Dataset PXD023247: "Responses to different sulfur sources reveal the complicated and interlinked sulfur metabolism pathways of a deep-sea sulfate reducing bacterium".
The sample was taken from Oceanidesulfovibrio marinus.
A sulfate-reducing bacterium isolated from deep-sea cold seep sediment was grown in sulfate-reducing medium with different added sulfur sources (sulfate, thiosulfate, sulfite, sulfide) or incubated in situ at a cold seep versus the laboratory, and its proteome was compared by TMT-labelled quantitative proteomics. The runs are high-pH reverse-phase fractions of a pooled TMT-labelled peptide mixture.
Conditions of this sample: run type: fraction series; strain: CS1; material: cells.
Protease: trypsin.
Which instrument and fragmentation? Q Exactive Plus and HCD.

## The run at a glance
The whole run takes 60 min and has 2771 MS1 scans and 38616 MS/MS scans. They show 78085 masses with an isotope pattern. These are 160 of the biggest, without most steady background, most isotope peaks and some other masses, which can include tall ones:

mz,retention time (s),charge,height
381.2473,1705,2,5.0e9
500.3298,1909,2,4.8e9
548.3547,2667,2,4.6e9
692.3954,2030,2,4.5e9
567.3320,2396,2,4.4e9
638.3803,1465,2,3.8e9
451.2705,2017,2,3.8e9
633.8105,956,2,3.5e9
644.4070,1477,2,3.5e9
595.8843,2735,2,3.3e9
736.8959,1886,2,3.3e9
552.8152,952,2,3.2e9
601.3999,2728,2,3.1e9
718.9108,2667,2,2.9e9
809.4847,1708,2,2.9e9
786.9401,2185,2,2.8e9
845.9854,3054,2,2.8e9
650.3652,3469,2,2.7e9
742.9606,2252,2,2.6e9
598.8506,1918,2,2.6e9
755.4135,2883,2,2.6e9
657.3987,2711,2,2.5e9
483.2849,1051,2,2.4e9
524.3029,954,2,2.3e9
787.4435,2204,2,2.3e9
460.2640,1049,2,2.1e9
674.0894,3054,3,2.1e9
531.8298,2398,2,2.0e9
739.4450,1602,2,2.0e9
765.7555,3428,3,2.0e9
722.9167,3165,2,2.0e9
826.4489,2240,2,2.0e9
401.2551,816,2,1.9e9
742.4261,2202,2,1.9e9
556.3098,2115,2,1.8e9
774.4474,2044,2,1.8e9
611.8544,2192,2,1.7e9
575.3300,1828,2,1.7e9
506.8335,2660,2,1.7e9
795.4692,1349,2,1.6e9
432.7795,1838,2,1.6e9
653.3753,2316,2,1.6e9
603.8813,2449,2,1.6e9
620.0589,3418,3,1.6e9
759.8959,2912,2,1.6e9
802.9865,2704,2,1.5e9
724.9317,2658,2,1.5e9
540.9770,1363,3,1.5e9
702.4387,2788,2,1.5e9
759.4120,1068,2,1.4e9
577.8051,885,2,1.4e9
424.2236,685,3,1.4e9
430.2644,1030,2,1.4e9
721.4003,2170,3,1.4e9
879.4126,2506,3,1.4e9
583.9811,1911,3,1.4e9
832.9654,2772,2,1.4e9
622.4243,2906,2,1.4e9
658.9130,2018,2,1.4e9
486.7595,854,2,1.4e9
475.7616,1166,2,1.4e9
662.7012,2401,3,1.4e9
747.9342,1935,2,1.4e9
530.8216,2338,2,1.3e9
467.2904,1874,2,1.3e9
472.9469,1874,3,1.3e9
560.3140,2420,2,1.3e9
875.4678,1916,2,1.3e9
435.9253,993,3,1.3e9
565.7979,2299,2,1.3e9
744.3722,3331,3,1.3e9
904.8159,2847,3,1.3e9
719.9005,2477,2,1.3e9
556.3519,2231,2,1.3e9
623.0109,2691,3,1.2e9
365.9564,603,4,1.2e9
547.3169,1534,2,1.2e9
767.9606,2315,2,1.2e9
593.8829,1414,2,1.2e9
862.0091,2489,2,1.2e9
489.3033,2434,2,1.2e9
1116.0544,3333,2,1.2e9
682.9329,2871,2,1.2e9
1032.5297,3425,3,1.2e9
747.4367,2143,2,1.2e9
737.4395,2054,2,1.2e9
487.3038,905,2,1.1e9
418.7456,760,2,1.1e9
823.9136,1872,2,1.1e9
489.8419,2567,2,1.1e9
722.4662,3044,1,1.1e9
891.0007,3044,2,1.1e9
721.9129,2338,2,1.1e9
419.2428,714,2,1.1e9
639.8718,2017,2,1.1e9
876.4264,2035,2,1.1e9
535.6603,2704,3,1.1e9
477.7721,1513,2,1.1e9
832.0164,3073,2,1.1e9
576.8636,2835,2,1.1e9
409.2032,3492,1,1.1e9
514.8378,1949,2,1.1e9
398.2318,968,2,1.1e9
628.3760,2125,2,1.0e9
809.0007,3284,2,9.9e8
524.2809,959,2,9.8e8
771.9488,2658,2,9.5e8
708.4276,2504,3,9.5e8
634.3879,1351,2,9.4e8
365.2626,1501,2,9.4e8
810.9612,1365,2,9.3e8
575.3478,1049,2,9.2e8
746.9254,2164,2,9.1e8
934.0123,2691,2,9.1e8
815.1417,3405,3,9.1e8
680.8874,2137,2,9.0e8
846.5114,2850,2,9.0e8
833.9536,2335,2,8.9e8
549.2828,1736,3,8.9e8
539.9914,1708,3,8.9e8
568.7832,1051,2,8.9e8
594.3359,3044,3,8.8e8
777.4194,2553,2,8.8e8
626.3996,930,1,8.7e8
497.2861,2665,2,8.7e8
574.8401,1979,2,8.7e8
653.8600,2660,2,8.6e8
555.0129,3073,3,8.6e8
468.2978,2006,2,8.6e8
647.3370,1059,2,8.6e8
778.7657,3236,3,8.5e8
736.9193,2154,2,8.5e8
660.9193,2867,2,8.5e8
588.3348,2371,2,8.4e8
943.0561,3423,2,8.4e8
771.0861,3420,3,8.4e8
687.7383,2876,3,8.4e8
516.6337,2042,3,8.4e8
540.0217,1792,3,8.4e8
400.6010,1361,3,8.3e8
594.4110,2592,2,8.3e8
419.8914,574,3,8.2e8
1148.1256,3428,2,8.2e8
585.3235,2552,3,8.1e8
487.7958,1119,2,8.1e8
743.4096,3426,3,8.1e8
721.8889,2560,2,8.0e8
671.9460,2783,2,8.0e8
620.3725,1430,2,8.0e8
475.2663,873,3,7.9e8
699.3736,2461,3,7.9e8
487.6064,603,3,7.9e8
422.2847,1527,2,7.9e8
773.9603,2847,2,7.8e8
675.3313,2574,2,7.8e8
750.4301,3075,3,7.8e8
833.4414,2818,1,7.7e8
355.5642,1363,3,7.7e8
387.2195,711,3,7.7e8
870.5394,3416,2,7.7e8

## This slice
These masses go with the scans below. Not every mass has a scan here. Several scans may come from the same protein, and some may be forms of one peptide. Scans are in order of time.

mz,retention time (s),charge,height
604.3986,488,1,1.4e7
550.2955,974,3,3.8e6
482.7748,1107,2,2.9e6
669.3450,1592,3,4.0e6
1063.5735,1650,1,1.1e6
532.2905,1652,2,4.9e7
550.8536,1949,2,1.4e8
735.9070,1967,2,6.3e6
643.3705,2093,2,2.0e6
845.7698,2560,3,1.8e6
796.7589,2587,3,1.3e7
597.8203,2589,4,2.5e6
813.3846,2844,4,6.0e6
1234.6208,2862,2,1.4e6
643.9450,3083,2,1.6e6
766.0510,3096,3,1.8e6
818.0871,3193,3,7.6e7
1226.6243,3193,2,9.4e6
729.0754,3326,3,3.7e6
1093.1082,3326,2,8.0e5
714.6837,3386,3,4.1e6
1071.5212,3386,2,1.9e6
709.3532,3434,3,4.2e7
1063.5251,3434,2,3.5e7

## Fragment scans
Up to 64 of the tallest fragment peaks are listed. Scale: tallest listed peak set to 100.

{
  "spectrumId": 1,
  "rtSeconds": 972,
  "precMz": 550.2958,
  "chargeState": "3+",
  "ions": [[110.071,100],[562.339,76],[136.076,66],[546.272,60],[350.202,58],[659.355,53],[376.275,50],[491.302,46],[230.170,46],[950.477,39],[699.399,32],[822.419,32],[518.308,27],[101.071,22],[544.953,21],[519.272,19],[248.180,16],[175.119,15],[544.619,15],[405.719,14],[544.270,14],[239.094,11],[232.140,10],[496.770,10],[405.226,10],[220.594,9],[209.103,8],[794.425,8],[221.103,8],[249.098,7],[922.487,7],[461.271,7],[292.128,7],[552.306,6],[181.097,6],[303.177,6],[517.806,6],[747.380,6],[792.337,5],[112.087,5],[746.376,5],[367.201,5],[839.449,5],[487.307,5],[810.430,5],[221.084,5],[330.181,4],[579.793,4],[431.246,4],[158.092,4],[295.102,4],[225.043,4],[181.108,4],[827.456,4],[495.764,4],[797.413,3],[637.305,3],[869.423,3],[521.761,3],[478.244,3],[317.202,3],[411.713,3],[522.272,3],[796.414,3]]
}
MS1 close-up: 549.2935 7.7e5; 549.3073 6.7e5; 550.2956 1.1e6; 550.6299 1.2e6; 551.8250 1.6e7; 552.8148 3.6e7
Top hit: [TMT6plex]-SNDLYQHADK[TMT6plex]
Match confidence: 99%
Lower-ranked matches: n/a
Fragment matches: 101.071 imm. Q, 110.071 imm. H, 136.076 imm. Y, 181.108 internal HA-CO, 209.103 internal HA, 230.170 whole tag, 292.128 internal YQ, 317.202 b1, 350.202 y4 2+, 376.275 y1, 405.226 y5-H2O 2+, 405.719 y5-NH3 2+, 431.246 b2, 491.302 y2, 495.764 y6 2+, 544.270 b7 2+, 544.619 parent-NH3 3+, 544.953 parent-NH3 3+ isotope, 546.272 b3, 552.306 y7 2+, 562.339 y3, 579.793 b8 2+, 637.305 b9 2+, 659.355 b4, 699.399 y4, 794.425 a5, 810.430 y5-NH3, 822.419 b5, 827.456 y5, 922.487 a6, 950.477 b6

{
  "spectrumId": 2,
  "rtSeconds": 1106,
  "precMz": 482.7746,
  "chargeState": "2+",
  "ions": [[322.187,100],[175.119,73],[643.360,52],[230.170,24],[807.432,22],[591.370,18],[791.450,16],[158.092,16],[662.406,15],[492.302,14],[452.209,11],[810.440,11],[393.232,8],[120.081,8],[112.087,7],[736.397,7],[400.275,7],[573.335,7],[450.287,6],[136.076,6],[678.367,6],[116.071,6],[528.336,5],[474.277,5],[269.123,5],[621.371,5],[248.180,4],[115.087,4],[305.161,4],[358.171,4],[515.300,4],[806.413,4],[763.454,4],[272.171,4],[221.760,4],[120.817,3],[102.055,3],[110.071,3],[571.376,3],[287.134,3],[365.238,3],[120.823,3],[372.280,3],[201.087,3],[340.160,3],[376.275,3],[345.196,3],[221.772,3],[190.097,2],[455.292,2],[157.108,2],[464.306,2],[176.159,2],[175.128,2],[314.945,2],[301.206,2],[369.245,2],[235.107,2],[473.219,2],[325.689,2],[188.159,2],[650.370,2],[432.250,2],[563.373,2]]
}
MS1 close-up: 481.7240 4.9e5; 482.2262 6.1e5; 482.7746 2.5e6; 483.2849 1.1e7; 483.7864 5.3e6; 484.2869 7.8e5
Top hit: [TMT6plex]-AVGDAFR
Match confidence: 55%
Lower-ranked matches: [TMT6plex]-AVGADFR (prob. 20%)
Fragment matches, assuming the first: 112.087 imm. R-NH3, 120.081 imm. F, 157.108 y1-H2O, 158.092 y1-NH3, 175.119 y1, 230.170 whole tag, 301.206 b1, 305.161 y2-NH3, 322.187 y2, 372.280 a2, 400.275 b2, 643.360 b5

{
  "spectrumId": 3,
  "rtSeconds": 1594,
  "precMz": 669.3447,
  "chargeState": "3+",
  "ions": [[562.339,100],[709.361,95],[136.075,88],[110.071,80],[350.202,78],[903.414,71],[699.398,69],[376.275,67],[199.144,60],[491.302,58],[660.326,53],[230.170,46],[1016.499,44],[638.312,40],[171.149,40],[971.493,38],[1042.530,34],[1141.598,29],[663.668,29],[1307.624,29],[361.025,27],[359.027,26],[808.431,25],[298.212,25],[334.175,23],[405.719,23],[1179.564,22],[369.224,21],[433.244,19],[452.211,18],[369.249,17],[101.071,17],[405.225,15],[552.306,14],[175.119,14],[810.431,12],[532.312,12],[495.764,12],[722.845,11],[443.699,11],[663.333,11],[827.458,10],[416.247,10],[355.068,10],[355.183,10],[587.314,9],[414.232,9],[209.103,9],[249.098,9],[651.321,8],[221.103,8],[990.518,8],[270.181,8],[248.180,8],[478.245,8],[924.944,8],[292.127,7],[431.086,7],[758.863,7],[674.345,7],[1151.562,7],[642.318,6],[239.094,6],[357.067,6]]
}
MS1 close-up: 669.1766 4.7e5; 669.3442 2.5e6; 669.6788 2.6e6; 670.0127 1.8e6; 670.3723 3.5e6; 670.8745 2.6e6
Compared with scan 1, this peptide measures about 357.15 Da heavier. Shared peaks include that scan's y1, y2, y3, y4, y4 2+, y5, y6 2+ and y7 2+. Shifted by that mass: that scan's b1 to 674.345 (b4 here), b3 to 903.414 (b6 here), b4 to 1016.499 (b7 here), b5 to 1179.564 (b8 here), b6 to 1307.624 (b9 here).
Top hit: [TMT6plex]-WGNSNDLYQHADK[TMT6plex]
Match confidence: 99%
Lower-ranked matches: n/a
Fragment matches: 101.071 imm. Q, 110.071 imm. H, 136.075 imm. Y, 209.103 internal HA, 230.170 whole tag, 292.127 internal YQ, 350.202 y4 2+, 376.275 y1, 405.225 y5-H2O 2+, 405.719 y5-NH3 2+, 414.232 y5 2+, 416.247 b1, 491.302 y2, 495.764 y6 2+, 552.306 y7 2+, 562.339 y3, 587.314 b3, 663.333 parent-H2O 3+, 663.668 parent-NH3 3+, 674.345 b4, 699.398 y4, 722.845 b10 2+, 758.863 y11-NH3 2+, 810.431 y5-NH3, 827.458 y5, 903.414 b6, 990.518 y6, 1016.499 b7, 1151.562 a8, 1179.564 b8, 1307.624 b9

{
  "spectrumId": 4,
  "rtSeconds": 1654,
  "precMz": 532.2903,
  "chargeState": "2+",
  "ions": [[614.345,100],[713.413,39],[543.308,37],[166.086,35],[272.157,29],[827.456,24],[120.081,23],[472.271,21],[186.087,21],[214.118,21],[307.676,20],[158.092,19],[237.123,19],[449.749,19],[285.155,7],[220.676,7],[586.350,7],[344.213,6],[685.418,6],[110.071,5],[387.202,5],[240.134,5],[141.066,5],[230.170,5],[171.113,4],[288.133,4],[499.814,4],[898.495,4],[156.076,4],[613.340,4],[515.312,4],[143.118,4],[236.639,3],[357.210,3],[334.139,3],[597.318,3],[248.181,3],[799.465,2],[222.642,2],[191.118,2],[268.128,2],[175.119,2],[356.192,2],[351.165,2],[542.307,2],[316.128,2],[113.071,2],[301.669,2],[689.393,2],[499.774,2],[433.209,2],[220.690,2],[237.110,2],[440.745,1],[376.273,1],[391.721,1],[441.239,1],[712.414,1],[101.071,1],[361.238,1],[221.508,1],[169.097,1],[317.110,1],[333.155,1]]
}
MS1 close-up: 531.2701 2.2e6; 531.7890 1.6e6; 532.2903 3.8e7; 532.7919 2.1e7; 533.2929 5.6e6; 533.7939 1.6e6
Top hit: [TMT6plex]-NQAAVNAF
Match confidence: 99%
Lower-ranked matches: n/a
Fragment matches: 101.071 imm. Q, 120.081 imm. F, 143.118 internal AV-CO, 158.092 internal NA-CO, 166.086 y1, 171.113 internal AV, 186.087 internal NA, 214.118 internal VN, 230.170 whole tag, 237.123 y2, 285.155 internal AVN, 333.155 y3-H2O, 334.139 y3-NH3, 344.213 b1, 351.165 y3, 356.192 internal AAVN, 433.209 y4-NH3, 472.271 b2, 515.312 a3, 543.308 b3, 586.350 a4, 597.318 b4-NH3, 614.345 b4, 685.418 a5, 713.413 b5, 799.465 a6, 827.456 b6, 898.495 b7

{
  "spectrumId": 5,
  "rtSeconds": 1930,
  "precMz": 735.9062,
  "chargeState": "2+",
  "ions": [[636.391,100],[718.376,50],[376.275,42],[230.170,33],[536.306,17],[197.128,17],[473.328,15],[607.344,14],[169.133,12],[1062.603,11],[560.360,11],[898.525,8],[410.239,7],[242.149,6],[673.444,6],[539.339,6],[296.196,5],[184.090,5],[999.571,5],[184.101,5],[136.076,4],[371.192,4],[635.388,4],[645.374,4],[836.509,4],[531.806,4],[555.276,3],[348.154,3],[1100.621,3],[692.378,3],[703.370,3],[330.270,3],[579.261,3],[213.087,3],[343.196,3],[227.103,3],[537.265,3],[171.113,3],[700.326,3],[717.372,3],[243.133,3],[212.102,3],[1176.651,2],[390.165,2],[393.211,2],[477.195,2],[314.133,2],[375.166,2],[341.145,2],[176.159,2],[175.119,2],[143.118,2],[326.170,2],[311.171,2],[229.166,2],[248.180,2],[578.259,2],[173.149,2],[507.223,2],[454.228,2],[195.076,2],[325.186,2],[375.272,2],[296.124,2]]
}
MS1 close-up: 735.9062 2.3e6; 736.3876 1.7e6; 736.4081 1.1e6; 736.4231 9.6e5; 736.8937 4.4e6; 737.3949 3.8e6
Top hit: AGIETTYVPYK[TMT6plex]
Match confidence: 99%
Lower-ranked matches: n/a
Fragment matches: 136.076 imm. Y, 230.170 whole tag, 242.149 b3, 343.196 a4, 371.192 b4, 376.275 y1, 454.228 b5-H2O, 539.339 y2, 555.276 b6-H2O, 636.391 y3, 898.525 y5, 999.571 y6, 1100.621 y7

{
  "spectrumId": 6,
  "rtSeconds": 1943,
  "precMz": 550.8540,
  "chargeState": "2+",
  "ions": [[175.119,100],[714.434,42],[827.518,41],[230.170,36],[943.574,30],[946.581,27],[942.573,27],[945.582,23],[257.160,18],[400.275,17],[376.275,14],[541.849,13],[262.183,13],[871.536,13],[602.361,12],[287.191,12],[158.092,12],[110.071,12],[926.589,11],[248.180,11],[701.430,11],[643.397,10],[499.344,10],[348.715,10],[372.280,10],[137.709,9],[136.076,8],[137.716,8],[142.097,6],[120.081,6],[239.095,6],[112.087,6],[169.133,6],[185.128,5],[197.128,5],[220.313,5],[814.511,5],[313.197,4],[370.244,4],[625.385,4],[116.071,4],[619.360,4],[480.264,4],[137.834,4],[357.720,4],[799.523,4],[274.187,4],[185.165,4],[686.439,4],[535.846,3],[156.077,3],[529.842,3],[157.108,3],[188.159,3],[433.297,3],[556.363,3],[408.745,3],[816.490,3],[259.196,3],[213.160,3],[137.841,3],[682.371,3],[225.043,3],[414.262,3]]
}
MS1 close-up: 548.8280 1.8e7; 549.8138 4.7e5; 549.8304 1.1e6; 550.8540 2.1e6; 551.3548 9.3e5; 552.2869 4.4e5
Top hit: [TMT6plex]-GLVGSALVR
Match confidence: 99%
Lower-ranked matches: n/a
Fragment matches: 112.087 imm. R-NH3, 157.108 y1-H2O, 158.092 y1-NH3, 175.119 y1, 185.128 internal AL, 185.165 internal LV-CO, 213.160 internal LV, 230.170 whole tag, 257.160 y2-NH3, 259.196 a1, 274.187 y2, 287.191 b1, 370.244 y3-NH3, 372.280 a2, 400.275 b2, 499.344 b3, 541.849 parent-H2O 2+, 556.363 b4, 602.361 y6, 625.385 b5-H2O, 643.397 b5, 686.439 a6, 701.430 y7, 714.434 b6, 799.523 a7, 814.511 y8, 827.518 b7, 926.589 b8

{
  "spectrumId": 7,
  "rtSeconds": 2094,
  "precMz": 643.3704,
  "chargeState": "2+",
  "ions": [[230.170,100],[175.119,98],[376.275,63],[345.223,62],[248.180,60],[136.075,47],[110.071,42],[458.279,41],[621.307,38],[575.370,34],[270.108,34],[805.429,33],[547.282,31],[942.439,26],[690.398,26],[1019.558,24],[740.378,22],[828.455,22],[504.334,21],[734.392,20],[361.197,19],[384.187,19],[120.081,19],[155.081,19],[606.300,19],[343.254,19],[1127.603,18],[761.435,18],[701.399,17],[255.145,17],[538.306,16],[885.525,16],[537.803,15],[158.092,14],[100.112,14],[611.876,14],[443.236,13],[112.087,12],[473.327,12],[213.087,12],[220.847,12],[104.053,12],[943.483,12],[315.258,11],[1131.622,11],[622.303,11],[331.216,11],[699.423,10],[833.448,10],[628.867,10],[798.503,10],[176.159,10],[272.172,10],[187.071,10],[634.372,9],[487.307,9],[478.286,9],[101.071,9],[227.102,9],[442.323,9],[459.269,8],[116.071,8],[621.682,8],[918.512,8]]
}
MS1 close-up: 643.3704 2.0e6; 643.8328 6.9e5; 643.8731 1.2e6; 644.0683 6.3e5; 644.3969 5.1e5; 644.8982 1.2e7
Top hit: [TMT6plex]-LDLAGVSPER
Match confidence: 99%
Lower-ranked matches: n/a
Fragment matches: 112.087 imm. R-NH3, 158.092 y1-NH3, 175.119 y1, 230.170 whole tag, 315.258 a1, 343.254 b1, 384.187 y3-NH3, 458.279 b2, 699.423 b5, 828.455 y8, 885.525 b7, 943.483 y9

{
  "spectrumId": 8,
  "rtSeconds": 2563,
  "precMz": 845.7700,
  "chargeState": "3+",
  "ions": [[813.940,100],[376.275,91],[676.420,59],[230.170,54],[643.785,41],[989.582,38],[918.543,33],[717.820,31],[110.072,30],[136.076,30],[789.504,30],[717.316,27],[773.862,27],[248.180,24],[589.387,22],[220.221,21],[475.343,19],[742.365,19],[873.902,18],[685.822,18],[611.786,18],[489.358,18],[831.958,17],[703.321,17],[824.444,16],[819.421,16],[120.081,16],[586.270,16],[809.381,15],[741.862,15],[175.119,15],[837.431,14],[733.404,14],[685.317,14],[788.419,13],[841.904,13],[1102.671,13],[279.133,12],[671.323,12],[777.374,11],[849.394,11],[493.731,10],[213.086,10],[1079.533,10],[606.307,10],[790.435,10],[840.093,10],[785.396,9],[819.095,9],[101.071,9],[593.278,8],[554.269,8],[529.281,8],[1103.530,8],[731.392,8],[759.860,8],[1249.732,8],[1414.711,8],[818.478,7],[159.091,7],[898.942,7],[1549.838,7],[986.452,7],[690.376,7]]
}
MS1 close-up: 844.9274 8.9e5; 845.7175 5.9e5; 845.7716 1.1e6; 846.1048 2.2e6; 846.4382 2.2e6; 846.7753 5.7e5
Top hit: [TMT6plex]-M[Oxidation]TDQQHGQDFLAELSNVK[TMT6plex]
Match confidence: 99%
Lower-ranked matches: n/a
Fragment matches: 101.071 imm. Q, 110.072 imm. H, 120.081 imm. F, 230.170 whole tag, 376.275 y1, 475.343 y2, 493.731 b6 2+, 529.281 b3-CH4SO, 586.270 b8 2+, 589.387 y3, 593.278 b3, 643.785 b9 2+, 676.420 y4, 703.321 b4-H2O, 717.316 b10 2+, 717.820 b10 2+ isotope, 773.862 b11 2+, 785.396 b5-CH4SO, 789.504 y5, 809.381 b12 2+, 840.093 parent-NH3 3+, 849.394 b5, 873.902 b13 2+, 918.543 y6, 986.452 b6, 989.582 y7, 1102.671 y8, 1249.732 y9, 1549.838 y12

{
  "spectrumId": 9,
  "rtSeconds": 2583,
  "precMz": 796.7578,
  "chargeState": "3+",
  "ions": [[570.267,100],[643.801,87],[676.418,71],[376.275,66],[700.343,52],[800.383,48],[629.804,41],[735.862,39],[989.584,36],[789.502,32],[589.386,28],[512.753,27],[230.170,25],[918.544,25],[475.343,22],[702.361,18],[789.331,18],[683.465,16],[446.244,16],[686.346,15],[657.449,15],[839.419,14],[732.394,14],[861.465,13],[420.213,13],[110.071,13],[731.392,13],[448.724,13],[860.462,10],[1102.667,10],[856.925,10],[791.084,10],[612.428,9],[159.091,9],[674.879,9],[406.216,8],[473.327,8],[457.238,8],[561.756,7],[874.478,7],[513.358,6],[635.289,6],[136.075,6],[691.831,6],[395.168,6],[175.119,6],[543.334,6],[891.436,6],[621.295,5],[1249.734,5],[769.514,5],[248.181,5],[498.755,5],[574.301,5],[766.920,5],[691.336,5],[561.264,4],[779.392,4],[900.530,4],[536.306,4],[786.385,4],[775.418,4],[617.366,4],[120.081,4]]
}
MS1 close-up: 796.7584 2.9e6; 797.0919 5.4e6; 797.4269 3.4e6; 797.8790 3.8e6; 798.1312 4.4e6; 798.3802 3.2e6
Relative to scan 8, this peptide measures about 147.04 Da lighter. Shared peaks include that scan's y2, y3, y4, y5, y6, y7, y8 and y9. Shifted by that mass, divided by the ion's charge: that scan's b3 to 446.244 (b2 here), b5 to 702.361 (b4 here), b6 to 839.419 (b5 here), b6 2+ to 420.213 (b5 2+ here), b8 2+ to 512.753 (b7 2+ here).
Top hit: [TMT6plex]-TDQQHGQDFLAELSNVK[TMT6plex]
Match confidence: 99%
Lower-ranked matches: n/a
Fragment matches: 110.071 imm. H, 120.081 imm. F, 230.170 whole tag, 376.275 y1, 420.213 b5 2+, 446.244 b2, 448.724 b6 2+, 475.343 y2, 512.753 b7 2+, 561.264 b8-H2O 2+, 561.756 b8-NH3 2+, 570.267 b8 2+, 574.301 b3, 589.386 y3, 635.289 b9-NH3 2+, 643.801 b9 2+, 676.418 y4, 691.336 b10-H2O 2+, 691.831 b10-NH3 2+, 700.343 b10 2+, 702.361 b4, 735.862 b11 2+, 775.418 y12 2+, 789.502 y5, 791.084 parent-NH3 3+, 800.383 b12 2+, 839.419 b5, 856.925 b13 2+, 891.436 b14-H2O 2+, 900.530 y6-H2O, 918.544 y6, 989.584 y7, 1102.667 y8, 1249.734 y9

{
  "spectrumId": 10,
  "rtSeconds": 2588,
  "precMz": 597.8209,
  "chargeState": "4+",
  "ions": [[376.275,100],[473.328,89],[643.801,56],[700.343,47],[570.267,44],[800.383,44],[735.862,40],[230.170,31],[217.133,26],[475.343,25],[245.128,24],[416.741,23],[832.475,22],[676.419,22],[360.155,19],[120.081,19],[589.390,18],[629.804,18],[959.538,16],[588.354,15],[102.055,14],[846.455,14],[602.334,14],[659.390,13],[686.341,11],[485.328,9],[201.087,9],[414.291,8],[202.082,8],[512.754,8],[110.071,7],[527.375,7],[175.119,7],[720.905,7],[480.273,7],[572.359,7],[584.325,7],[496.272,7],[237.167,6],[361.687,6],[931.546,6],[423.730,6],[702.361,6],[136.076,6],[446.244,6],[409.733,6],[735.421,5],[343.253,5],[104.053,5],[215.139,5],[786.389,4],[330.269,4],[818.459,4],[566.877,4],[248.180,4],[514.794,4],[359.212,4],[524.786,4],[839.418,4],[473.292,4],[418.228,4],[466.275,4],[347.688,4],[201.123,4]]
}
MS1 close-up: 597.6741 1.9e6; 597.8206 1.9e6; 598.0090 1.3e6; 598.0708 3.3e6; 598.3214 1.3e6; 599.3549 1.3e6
Same neutral mass as scan 9, in a different charge state and at about the same time. Shared peaks include that scan's b9 2+, b10 2+, b11 2+, b12 2+, y1, y2, y3 and y4.
Top hit: [TMT6plex]-TDQQHGQDFLAELSNVK[TMT6plex]
Match confidence: 99%
Lower-ranked matches: n/a
Fragment matches: 102.055 imm. E, 110.071 imm. H, 120.081 imm. F, 201.087 internal AE, 201.123 internal LS, 202.082 internal SN, 230.170 whole tag, 376.275 y1, 446.244 b2, 475.343 y2, 512.754 b7 2+, 570.267 b8 2+, 572.359 y3-NH3, 589.390 y3, 643.801 b9 2+, 659.390 y4-NH3, 676.419 y4, 700.343 b10 2+, 702.361 b4, 735.862 b11 2+, 800.383 b12 2+, 839.418 b5

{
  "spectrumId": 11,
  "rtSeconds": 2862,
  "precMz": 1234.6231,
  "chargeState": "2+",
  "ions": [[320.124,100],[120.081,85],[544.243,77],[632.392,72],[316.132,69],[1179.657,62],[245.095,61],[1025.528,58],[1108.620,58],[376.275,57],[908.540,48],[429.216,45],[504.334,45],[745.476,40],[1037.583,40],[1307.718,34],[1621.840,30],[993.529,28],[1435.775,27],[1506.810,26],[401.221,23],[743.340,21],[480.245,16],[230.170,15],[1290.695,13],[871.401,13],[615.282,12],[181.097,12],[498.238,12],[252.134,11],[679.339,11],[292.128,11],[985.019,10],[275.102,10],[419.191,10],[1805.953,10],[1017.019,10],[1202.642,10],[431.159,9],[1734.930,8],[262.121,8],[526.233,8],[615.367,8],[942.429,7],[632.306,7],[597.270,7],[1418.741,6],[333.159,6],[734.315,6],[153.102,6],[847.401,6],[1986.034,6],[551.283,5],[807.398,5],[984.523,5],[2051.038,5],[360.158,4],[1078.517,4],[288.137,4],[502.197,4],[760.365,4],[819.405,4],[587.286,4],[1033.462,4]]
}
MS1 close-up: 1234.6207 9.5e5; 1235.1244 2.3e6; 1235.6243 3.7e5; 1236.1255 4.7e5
Top hit: DGFVPM[Oxidation]ALDAQQAAEYIQQK[TMT6plex]
Match confidence: 99%
Lower-ranked matches: n/a
Fragment matches: 120.081 imm. F, 230.170 whole tag, 245.095 internal PM[Oxidation], 292.128 a3, 316.132 internal PM[Oxidation]A, 320.124 b3, 376.275 y1, 401.221 internal GFVP, 419.191 b4, 429.216 internal PM[Oxidation]AL, 498.238 b5-H2O, 504.334 y2, 544.243 internal PM[Oxidation]ALD, 615.282 internal PM[Oxidation]ALDA, 615.367 y3-NH3, 632.392 y3, 734.315 b7, 745.476 y4, 819.405 a8, 847.401 b8, 908.540 y5, 993.529 y16-CH4SO 2+, 1017.019 y16-NH3 2+, 1025.528 y16 2+, 1033.462 b10, 1037.583 y6, 1108.620 y7, 1179.657 y8, 1290.695 y9-NH3, 1307.718 y9, 1418.741 y10-NH3, 1435.775 y10, 1506.810 y11, 1621.840 y12, 1734.930 y13, 1805.953 y14

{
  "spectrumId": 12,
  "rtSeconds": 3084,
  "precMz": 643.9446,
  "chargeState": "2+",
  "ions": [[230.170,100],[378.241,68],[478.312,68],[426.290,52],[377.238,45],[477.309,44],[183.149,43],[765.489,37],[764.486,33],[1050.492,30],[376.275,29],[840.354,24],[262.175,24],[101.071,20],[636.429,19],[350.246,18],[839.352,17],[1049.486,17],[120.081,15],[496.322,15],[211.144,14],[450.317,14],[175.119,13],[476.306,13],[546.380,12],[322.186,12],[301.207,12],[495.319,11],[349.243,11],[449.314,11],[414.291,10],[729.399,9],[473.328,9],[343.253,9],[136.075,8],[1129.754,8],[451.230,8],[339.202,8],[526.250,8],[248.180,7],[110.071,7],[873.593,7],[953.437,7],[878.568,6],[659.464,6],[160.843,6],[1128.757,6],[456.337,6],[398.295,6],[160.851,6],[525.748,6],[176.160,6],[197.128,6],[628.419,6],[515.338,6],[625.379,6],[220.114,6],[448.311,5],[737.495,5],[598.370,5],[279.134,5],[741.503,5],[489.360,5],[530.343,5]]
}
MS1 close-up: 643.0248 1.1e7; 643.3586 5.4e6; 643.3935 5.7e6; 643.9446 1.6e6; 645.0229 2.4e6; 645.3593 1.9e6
Top hit: [TMT6plex]-AITLLGLK[TMT6plex]
Match confidence: 90%
Lower-ranked matches: n/a
Fragment matches: 230.170 whole tag, 301.207 b1, 376.275 y1, 414.291 b2, 489.360 y2, 515.338 b3, 546.380 y3, 628.419 b4, 659.464 y4, 741.503 b5, 873.593 y6

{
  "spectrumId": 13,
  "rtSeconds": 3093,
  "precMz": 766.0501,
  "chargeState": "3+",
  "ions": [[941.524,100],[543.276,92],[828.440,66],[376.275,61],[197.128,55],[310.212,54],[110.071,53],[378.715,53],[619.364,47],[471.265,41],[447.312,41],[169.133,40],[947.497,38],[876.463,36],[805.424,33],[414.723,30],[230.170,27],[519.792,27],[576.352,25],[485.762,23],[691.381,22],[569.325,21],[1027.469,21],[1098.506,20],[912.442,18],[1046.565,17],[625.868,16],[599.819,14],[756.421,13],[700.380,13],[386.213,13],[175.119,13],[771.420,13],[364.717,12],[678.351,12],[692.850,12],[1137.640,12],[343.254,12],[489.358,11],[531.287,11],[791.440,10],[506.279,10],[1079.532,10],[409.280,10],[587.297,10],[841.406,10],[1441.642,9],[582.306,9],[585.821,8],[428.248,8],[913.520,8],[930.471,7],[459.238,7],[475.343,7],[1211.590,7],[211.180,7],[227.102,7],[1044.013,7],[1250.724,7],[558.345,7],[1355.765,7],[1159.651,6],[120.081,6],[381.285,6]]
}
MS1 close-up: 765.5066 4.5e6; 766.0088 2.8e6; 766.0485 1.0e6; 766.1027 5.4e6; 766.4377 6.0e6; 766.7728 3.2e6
Top hit: [TMT6plex]-EFLHVDDLADAC[Carbamidomethyl]VYLMR
Match confidence: 99%
Lower-ranked matches: n/a
Fragment matches: 110.071 imm. H, 120.081 imm. F, 175.119 y1, 230.170 whole tag, 378.715 b4 2+, 428.248 b5 2+, 485.762 b6 2+, 506.279 b2, 543.276 b7 2+, 582.306 y4, 599.819 b8 2+, 619.364 b3, 692.850 b10 2+, 756.421 b4, 841.406 y6, 912.442 y7, 1027.469 y8, 1098.506 y9, 1211.590 y10, 1441.642 y12

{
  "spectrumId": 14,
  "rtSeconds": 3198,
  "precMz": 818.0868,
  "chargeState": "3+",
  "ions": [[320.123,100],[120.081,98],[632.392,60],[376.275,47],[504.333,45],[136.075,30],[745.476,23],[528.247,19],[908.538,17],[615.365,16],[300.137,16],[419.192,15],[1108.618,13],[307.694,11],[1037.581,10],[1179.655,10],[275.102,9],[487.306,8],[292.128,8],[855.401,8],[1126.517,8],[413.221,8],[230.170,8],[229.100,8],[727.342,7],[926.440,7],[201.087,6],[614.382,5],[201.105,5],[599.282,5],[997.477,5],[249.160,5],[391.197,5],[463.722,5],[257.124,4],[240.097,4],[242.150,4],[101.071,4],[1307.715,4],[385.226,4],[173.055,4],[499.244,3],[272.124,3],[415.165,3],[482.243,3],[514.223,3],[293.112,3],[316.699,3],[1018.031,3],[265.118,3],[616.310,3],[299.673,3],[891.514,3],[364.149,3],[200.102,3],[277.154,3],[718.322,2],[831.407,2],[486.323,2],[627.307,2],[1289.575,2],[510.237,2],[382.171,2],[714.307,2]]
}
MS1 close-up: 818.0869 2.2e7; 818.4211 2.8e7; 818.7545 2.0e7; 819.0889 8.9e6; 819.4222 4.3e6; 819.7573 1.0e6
Against scan 11, this peptide measures about 15.99 Da lighter. Recurring here: that scan's y2, y3, y4, y5, y6, y7, y8 and y9. Shifted by that mass: that scan's b7 to 718.322, b8 to 831.407.
Top hit: DGFVPMALDAQQAAEYIQQK[TMT6plex]
Match confidence: 99%
Lower-ranked matches: n/a
Fragment matches: 101.071 imm. Q, 120.081 imm. F, 136.075 imm. Y, 173.055 b2, 200.102 internal AQ, 201.087 internal AE, 201.105 internal PM-CO, 229.100 internal PM, 230.170 whole tag, 242.150 internal IQ, 249.160 internal YI-CO, 257.124 internal QQ, 265.118 internal EY-CO, 272.124 internal AAE, 275.102 internal EY-H2O, 277.154 internal YI, 292.128 a3, 293.112 internal EY, 300.137 internal PMA, 316.699 y3 2+, 320.123 b3, 364.149 internal AEY, 376.275 y1, 391.197 a4, 413.221 internal PMAL, 419.192 b4, 486.323 y2-H2O, 487.306 y2-NH3, 504.333 y2, 528.247 internal PMALD, 599.282 internal PMALDA, 614.382 y3-H2O, 615.365 y3-NH3, 632.392 y3, 718.322 b7, 745.476 y4, 831.407 b8, 891.514 y5-NH3, 908.538 y5, 1037.581 y6, 1108.618 y7, 1179.655 y8, 1307.715 y9

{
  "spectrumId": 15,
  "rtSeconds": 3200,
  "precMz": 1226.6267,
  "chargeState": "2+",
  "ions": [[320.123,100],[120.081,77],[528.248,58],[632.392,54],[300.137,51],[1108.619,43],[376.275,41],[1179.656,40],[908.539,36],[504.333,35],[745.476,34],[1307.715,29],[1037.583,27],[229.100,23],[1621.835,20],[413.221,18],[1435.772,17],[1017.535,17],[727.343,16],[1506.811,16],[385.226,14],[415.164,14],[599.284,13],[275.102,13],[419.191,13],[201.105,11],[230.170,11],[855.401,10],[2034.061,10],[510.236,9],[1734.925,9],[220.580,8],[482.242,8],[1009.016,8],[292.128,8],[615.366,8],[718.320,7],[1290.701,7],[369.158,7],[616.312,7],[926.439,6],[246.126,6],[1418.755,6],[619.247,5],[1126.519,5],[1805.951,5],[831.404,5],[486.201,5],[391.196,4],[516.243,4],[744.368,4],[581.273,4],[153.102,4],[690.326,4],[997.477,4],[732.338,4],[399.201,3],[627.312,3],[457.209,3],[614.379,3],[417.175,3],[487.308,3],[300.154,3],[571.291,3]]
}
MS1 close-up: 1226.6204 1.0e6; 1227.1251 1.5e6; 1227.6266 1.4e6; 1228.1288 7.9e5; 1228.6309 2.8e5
The same neutral mass as scan 14, at another charge and at about the same time. The peaks in common include scan 14's y2, y3, y4, y5, y6, y7, y8 and y9.
Top hit: DGFVPMALDAQQAAEYIQQK[TMT6plex]
Match confidence: 99%
Lower-ranked matches: n/a
Fragment matches: 120.081 imm. F, 201.105 internal PM-CO, 229.100 internal PM, 230.170 whole tag, 292.128 a3, 300.137 internal PMA, 300.154 internal ALD, 320.123 b3, 376.275 y1, 391.196 a4, 399.201 internal AQQA, 413.221 internal PMAL, 419.191 b4, 487.308 y2-NH3, 504.333 y2, 516.243 b5, 528.248 internal PMALD, 599.284 internal PMALDA, 614.379 y3-H2O, 615.366 y3-NH3, 632.392 y3, 690.326 a7, 718.320 b7, 745.476 y4, 831.404 b8, 908.539 y5, 1009.016 y16-NH3 2+, 1017.535 y16 2+, 1037.583 y6, 1108.619 y7, 1179.656 y8, 1307.715 y9, 1418.755 y10-NH3, 1435.772 y10, 1506.811 y11, 1621.835 y12, 1734.925 y13, 1805.951 y14, 2034.061 y16

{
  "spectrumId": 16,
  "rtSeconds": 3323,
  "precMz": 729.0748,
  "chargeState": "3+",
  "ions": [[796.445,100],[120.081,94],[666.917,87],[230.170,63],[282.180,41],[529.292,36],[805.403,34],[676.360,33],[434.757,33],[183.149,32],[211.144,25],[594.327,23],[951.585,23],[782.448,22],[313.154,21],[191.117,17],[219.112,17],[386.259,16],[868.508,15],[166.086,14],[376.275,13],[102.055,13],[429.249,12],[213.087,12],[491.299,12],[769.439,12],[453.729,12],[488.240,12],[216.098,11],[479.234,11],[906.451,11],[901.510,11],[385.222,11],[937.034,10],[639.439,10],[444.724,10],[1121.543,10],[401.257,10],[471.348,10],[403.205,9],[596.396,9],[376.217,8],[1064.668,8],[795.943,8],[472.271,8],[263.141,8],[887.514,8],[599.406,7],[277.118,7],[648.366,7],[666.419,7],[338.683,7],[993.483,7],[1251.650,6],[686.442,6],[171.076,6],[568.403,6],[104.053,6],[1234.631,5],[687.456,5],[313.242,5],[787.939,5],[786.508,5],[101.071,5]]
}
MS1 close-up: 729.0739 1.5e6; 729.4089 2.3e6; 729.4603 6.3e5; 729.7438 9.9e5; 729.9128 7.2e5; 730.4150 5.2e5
Top hit: [TMT6plex]-GNAGFETSQIK[TMT6plex]PIAFF
Match confidence: 99%
Lower-ranked matches: n/a
Fragment matches: 101.071 imm. Q, 102.055 imm. E, 120.081 imm. F, 166.086 y1, 183.149 internal PI-CO, 191.117 internal AF-CO, 211.144 internal PI, 216.098 internal SQ, 219.112 internal AF, 230.170 whole tag, 277.118 internal FE, 282.180 internal PIA, 313.154 y2, 429.249 internal PIAF, 471.348 internal IK[TMT6plex], 472.271 b3, 529.292 b4, 568.403 internal IK[TMT6plex]P, 594.327 y5, 599.406 internal QIK[TMT6plex], 639.439 internal K[TMT6plex]PIA, 648.366 a5, 676.360 b5, 686.442 internal SQIK[TMT6plex], 796.445 b11 2+, 805.403 b6, 901.510 b13 2+, 906.451 b7, 937.034 b14 2+, 951.585 y6, 993.483 b8, 1064.668 y7, 1121.543 b9, 1234.631 b10

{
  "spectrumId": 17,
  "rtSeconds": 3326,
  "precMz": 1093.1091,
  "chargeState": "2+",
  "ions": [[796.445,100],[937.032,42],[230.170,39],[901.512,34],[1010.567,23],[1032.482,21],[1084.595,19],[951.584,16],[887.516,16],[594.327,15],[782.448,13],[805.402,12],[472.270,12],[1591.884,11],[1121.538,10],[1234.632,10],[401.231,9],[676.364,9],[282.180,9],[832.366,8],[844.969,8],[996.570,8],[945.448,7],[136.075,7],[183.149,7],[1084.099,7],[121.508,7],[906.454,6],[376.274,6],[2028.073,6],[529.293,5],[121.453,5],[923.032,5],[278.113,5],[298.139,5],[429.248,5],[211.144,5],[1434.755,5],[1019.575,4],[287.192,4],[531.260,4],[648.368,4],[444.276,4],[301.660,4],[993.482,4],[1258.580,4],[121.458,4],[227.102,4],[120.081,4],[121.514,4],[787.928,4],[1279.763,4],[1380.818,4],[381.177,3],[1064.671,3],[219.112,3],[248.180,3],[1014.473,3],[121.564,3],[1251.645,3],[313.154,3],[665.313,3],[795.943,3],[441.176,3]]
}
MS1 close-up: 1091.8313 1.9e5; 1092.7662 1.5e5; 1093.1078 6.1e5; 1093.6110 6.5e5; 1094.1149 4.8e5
The same neutral mass as scan 16, in a different charge state and at about the same time. The peaks in common include scan 16's b10, b11 2+, b13 2+, b14 2+, y2, y5, y6 and y7.
Top hit: [TMT6plex]-GNAGFETSQIK[TMT6plex]PIAFF
Match confidence: 99%
Lower-ranked matches: n/a
Fragment matches: 120.081 imm. F, 183.149 internal PI-CO, 211.144 internal PI, 219.112 internal AF, 230.170 whole tag, 282.180 internal PIA, 287.192 b1, 313.154 y2, 401.231 b2, 429.248 internal PIAF, 444.276 a3, 472.270 b3, 529.293 b4, 594.327 y5, 648.368 a5, 676.364 b5, 787.928 b11-NH3 2+, 796.445 b11 2+, 805.402 b6, 844.969 b12 2+, 901.512 b13 2+, 906.454 b7, 937.032 b14 2+, 951.584 y6, 993.482 b8, 1010.567 b15 2+, 1064.671 y7, 1084.099 parent-H2O 2+, 1084.595 parent-NH3 2+, 1121.538 b9, 1234.632 b10, 1279.763 y9, 1380.818 y10, 1591.884 b11

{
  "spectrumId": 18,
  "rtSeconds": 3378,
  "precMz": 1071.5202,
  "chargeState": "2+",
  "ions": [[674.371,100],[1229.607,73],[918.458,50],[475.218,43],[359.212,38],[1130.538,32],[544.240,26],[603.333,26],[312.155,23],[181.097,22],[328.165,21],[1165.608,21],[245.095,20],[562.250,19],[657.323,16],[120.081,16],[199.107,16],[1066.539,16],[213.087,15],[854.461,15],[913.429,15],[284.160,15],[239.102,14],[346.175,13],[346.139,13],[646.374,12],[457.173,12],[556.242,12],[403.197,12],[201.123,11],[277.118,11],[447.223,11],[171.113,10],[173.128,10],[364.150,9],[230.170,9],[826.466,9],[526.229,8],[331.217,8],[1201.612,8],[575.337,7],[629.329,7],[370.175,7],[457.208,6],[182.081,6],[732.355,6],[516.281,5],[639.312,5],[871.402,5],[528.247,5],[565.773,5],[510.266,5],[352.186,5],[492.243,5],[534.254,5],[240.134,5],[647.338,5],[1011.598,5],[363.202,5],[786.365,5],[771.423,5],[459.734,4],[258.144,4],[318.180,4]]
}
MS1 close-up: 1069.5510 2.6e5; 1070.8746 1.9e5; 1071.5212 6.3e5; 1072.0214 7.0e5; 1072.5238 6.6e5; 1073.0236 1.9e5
Top hit: [TMT6plex]-EPFAPM[Oxidation]PDVPTFESLGY
Match confidence: 99%
Lower-ranked matches: n/a
Fragment matches: 120.081 imm. F, 171.113 internal LG, 173.128 internal SL-CO, 181.097 internal PT-H2O, 182.081 y1, 199.107 internal PT, 201.123 internal SL, 213.087 internal PD, 230.170 whole tag, 239.102 y2, 240.134 internal SLG-H2O, 245.095 internal PM[Oxidation], 258.144 internal SLG, 277.118 internal FE, 312.155 internal PDV, 328.165 internal PTF-H2O, 331.217 a1, 346.139 internal FES-H2O, 346.175 internal PTF, 352.186 y3, 359.212 b1, 364.150 internal FES, 457.173 internal PM[Oxidation]PD, 475.218 internal PTFE, 556.242 internal PM[Oxidation]PDV, 562.250 internal PTFES, 575.337 a3, 603.333 b3, 646.374 a4, 657.323 internal PDVPTF, 674.371 b4, 771.423 b5, 854.461 b6-CH4SO, 913.429 y8, 918.458 b6, 1066.539 b8-CH4SO, 1130.538 b8, 1165.608 b9-CH4SO, 1201.612 a9, 1229.607 b9

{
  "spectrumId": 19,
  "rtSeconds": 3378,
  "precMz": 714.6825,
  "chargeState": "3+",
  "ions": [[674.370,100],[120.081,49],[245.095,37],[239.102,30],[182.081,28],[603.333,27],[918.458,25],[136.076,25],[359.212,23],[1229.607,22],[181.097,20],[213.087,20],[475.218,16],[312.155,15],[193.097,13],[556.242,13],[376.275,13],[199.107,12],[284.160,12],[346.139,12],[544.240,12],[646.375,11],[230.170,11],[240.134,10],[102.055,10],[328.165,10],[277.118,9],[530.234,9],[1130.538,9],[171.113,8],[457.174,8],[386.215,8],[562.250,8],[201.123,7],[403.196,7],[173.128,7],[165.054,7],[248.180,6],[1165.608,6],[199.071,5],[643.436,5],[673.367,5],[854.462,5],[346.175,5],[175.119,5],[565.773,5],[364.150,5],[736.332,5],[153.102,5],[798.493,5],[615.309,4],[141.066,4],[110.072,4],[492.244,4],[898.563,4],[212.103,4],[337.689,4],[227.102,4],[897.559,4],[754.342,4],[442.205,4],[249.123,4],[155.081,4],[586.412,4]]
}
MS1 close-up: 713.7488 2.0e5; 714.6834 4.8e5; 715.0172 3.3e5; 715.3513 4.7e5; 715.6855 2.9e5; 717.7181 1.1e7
The same neutral mass as scan 18, in a different charge state and at about the same time. Shared peaks include scan 18's b1, b3, b4, b6, b8, b9, y1 and y2.
Top hit: [TMT6plex]-EPFAPM[Oxidation]PDVPTFESLGY
Match confidence: 99%
Lower-ranked matches: n/a
Fragment matches: 102.055 imm. E, 120.081 imm. F, 136.076 imm. Y, 171.113 internal LG, 173.128 internal SL-CO, 181.097 internal PT-H2O, 182.081 y1, 199.107 internal PT, 201.123 internal SL, 213.087 internal PD, 230.170 whole tag, 239.102 y2, 245.095 internal PM[Oxidation], 249.123 internal TF, 277.118 internal FE, 312.155 internal PDV, 328.165 internal PTF-H2O, 346.139 internal FES-H2O, 346.175 internal PTF, 359.212 b1, 364.150 internal FES, 457.174 internal PM[Oxidation]PD, 475.218 internal PTFE, 556.242 internal PM[Oxidation]PDV, 562.250 internal PTFES, 603.333 b3, 646.375 a4, 674.370 b4, 854.462 b6-CH4SO, 918.458 b6, 1130.538 b8, 1165.608 b9-CH4SO, 1229.607 b9

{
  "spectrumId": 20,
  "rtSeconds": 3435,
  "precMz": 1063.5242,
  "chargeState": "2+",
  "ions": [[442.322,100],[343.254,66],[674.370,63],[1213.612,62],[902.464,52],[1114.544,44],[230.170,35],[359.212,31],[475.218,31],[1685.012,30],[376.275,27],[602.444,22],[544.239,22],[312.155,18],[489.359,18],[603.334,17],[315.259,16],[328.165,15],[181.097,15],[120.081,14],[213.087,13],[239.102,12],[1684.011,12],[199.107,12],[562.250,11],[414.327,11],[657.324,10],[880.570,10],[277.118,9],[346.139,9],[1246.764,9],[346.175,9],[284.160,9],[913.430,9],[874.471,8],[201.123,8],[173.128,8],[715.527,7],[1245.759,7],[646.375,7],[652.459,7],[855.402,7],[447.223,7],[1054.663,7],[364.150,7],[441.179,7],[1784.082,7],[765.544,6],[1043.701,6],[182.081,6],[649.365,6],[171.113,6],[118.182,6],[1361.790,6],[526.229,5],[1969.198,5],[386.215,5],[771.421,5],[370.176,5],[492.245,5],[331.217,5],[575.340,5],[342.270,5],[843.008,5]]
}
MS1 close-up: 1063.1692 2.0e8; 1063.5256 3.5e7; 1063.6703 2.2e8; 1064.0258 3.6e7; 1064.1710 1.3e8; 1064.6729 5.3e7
Against scan 19, this peptide measures about 15.99 Da lighter. Shared peaks include scan 19's b1, b3, b4, y1 and y2. Shifted by that mass: scan 19's b6 to 902.464, b8 to 1114.544, b9 to 1213.612.
Top hit: [TMT6plex]-EPFAPMPDVPTFESLGY
Match confidence: 99%
Lower-ranked matches: n/a
Fragment matches: 120.081 imm. F, 182.081 y1, 230.170 whole tag, 239.102 y2, 312.155 internal PDV, 328.165 internal PTF-H2O, 331.217 a1, 346.139 internal FES-H2O, 346.175 internal PTF, 359.212 b1, 364.150 internal FES, 441.179 internal PMPD, 475.218 internal PTFE, 562.250 internal PTFES, 575.340 a3, 603.334 b3, 646.375 a4, 657.324 internal PDVPTF, 674.370 b4, 771.421 b5, 874.471 a6, 902.464 b6, 913.430 y8, 1114.544 b8, 1213.612 b9

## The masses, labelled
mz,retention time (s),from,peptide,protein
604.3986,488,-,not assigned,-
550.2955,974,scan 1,[TMT6plex]-SNDLYQHADK[TMT6plex],Tripartite tricarboxylate transporter substrate binding protein (A0A6P1ZLY3)
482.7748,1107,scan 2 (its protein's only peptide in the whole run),[TMT6plex]-AVGDAFR (uncertain),"TPM domain-containing protein (A0A6P1ZPB2), if the peptide is right (rests on one peptide)"
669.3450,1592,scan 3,[TMT6plex]-WGNSNDLYQHADK[TMT6plex],Tripartite tricarboxylate transporter substrate binding protein (A0A6P1ZLY3)
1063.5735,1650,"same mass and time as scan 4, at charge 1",[TMT6plex]-NQAAVNAF,fcl
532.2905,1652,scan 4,[TMT6plex]-NQAAVNAF,fcl
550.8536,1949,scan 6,[TMT6plex]-GLVGSALVR,fcl
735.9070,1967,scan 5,AGIETTYVPYK[TMT6plex],Tripartite tricarboxylate transporter substrate binding protein (A0A6P1ZLY3)
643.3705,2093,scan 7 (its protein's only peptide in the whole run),[TMT6plex]-LDLAGVSPER,Uncharacterized protein (A0ABX6NKD2) (rests on one peptide)
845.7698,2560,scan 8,[TMT6plex]-M[Oxidation]TDQQHGQDFLAELSNVK[TMT6plex],HDOD domain-containing protein (A0ABX6NJV6)
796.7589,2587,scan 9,[TMT6plex]-TDQQHGQDFLAELSNVK[TMT6plex],HDOD domain-containing protein (A0ABX6NJV6)
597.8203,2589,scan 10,[TMT6plex]-TDQQHGQDFLAELSNVK[TMT6plex],HDOD domain-containing protein (A0ABX6NJV6)
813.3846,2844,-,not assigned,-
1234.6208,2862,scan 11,DGFVPM[Oxidation]ALDAQQAAEYIQQK[TMT6plex],Tripartite tricarboxylate transporter substrate binding protein (A0A6P1ZLY3)
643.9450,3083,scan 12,[TMT6plex]-AITLLGLK[TMT6plex],HDOD domain-containing protein (A0ABX6NJV6)
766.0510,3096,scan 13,[TMT6plex]-EFLHVDDLADAC[Carbamidomethyl]VYLMR,fcl
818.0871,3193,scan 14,DGFVPMALDAQQAAEYIQQK[TMT6plex],Tripartite tricarboxylate transporter substrate binding protein (A0A6P1ZLY3)
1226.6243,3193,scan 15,DGFVPMALDAQQAAEYIQQK[TMT6plex],Tripartite tricarboxylate transporter substrate binding protein (A0A6P1ZLY3)
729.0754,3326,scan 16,[TMT6plex]-GNAGFETSQIK[TMT6plex]PIAFF,Tripartite tricarboxylate transporter substrate binding protein (A0A6P1ZLY3)
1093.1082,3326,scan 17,[TMT6plex]-GNAGFETSQIK[TMT6plex]PIAFF,Tripartite tricarboxylate transporter substrate binding protein (A0A6P1ZLY3)
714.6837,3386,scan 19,[TMT6plex]-EPFAPM[Oxidation]PDVPTFESLGY,Tripartite tricarboxylate transporter substrate binding protein (A0A6P1ZLY3)
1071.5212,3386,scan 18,[TMT6plex]-EPFAPM[Oxidation]PDVPTFESLGY,Tripartite tricarboxylate transporter substrate binding protein (A0A6P1ZLY3)
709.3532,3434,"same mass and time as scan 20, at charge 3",[TMT6plex]-EPFAPMPDVPTFESLGY,Tripartite tricarboxylate transporter substrate binding protein (A0A6P1ZLY3)
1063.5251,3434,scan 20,[TMT6plex]-EPFAPMPDVPTFESLGY,Tripartite tricarboxylate transporter substrate binding protein (A0A6P1ZLY3)

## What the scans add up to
- Scans 1, 3, 5, 11, 14, 15, 16, 17, 18, 19 and 20: 6 peptides of Tripartite tricarboxylate transporter substrate binding protein (DQK91_02530, A0A6P1ZLY3). These scans cover residues 105-120, 174-184, 202-214, 224-240 and 284-303 of its 316 residues.
- Scans 4, 6 and 13: 3 peptides of GDP-L-fucose synthase (fcl, A0A6P1ZLX3). These scans cover residues 14-22, 44-51 and 211-227 of its 316 residues.
- Scans 8, 9, 10 and 12: 3 peptides of HDOD domain-containing protein (E8L03_19050, A0ABX6NJV6). These scans cover residues 1-18 and 81-88 of its 287 residues.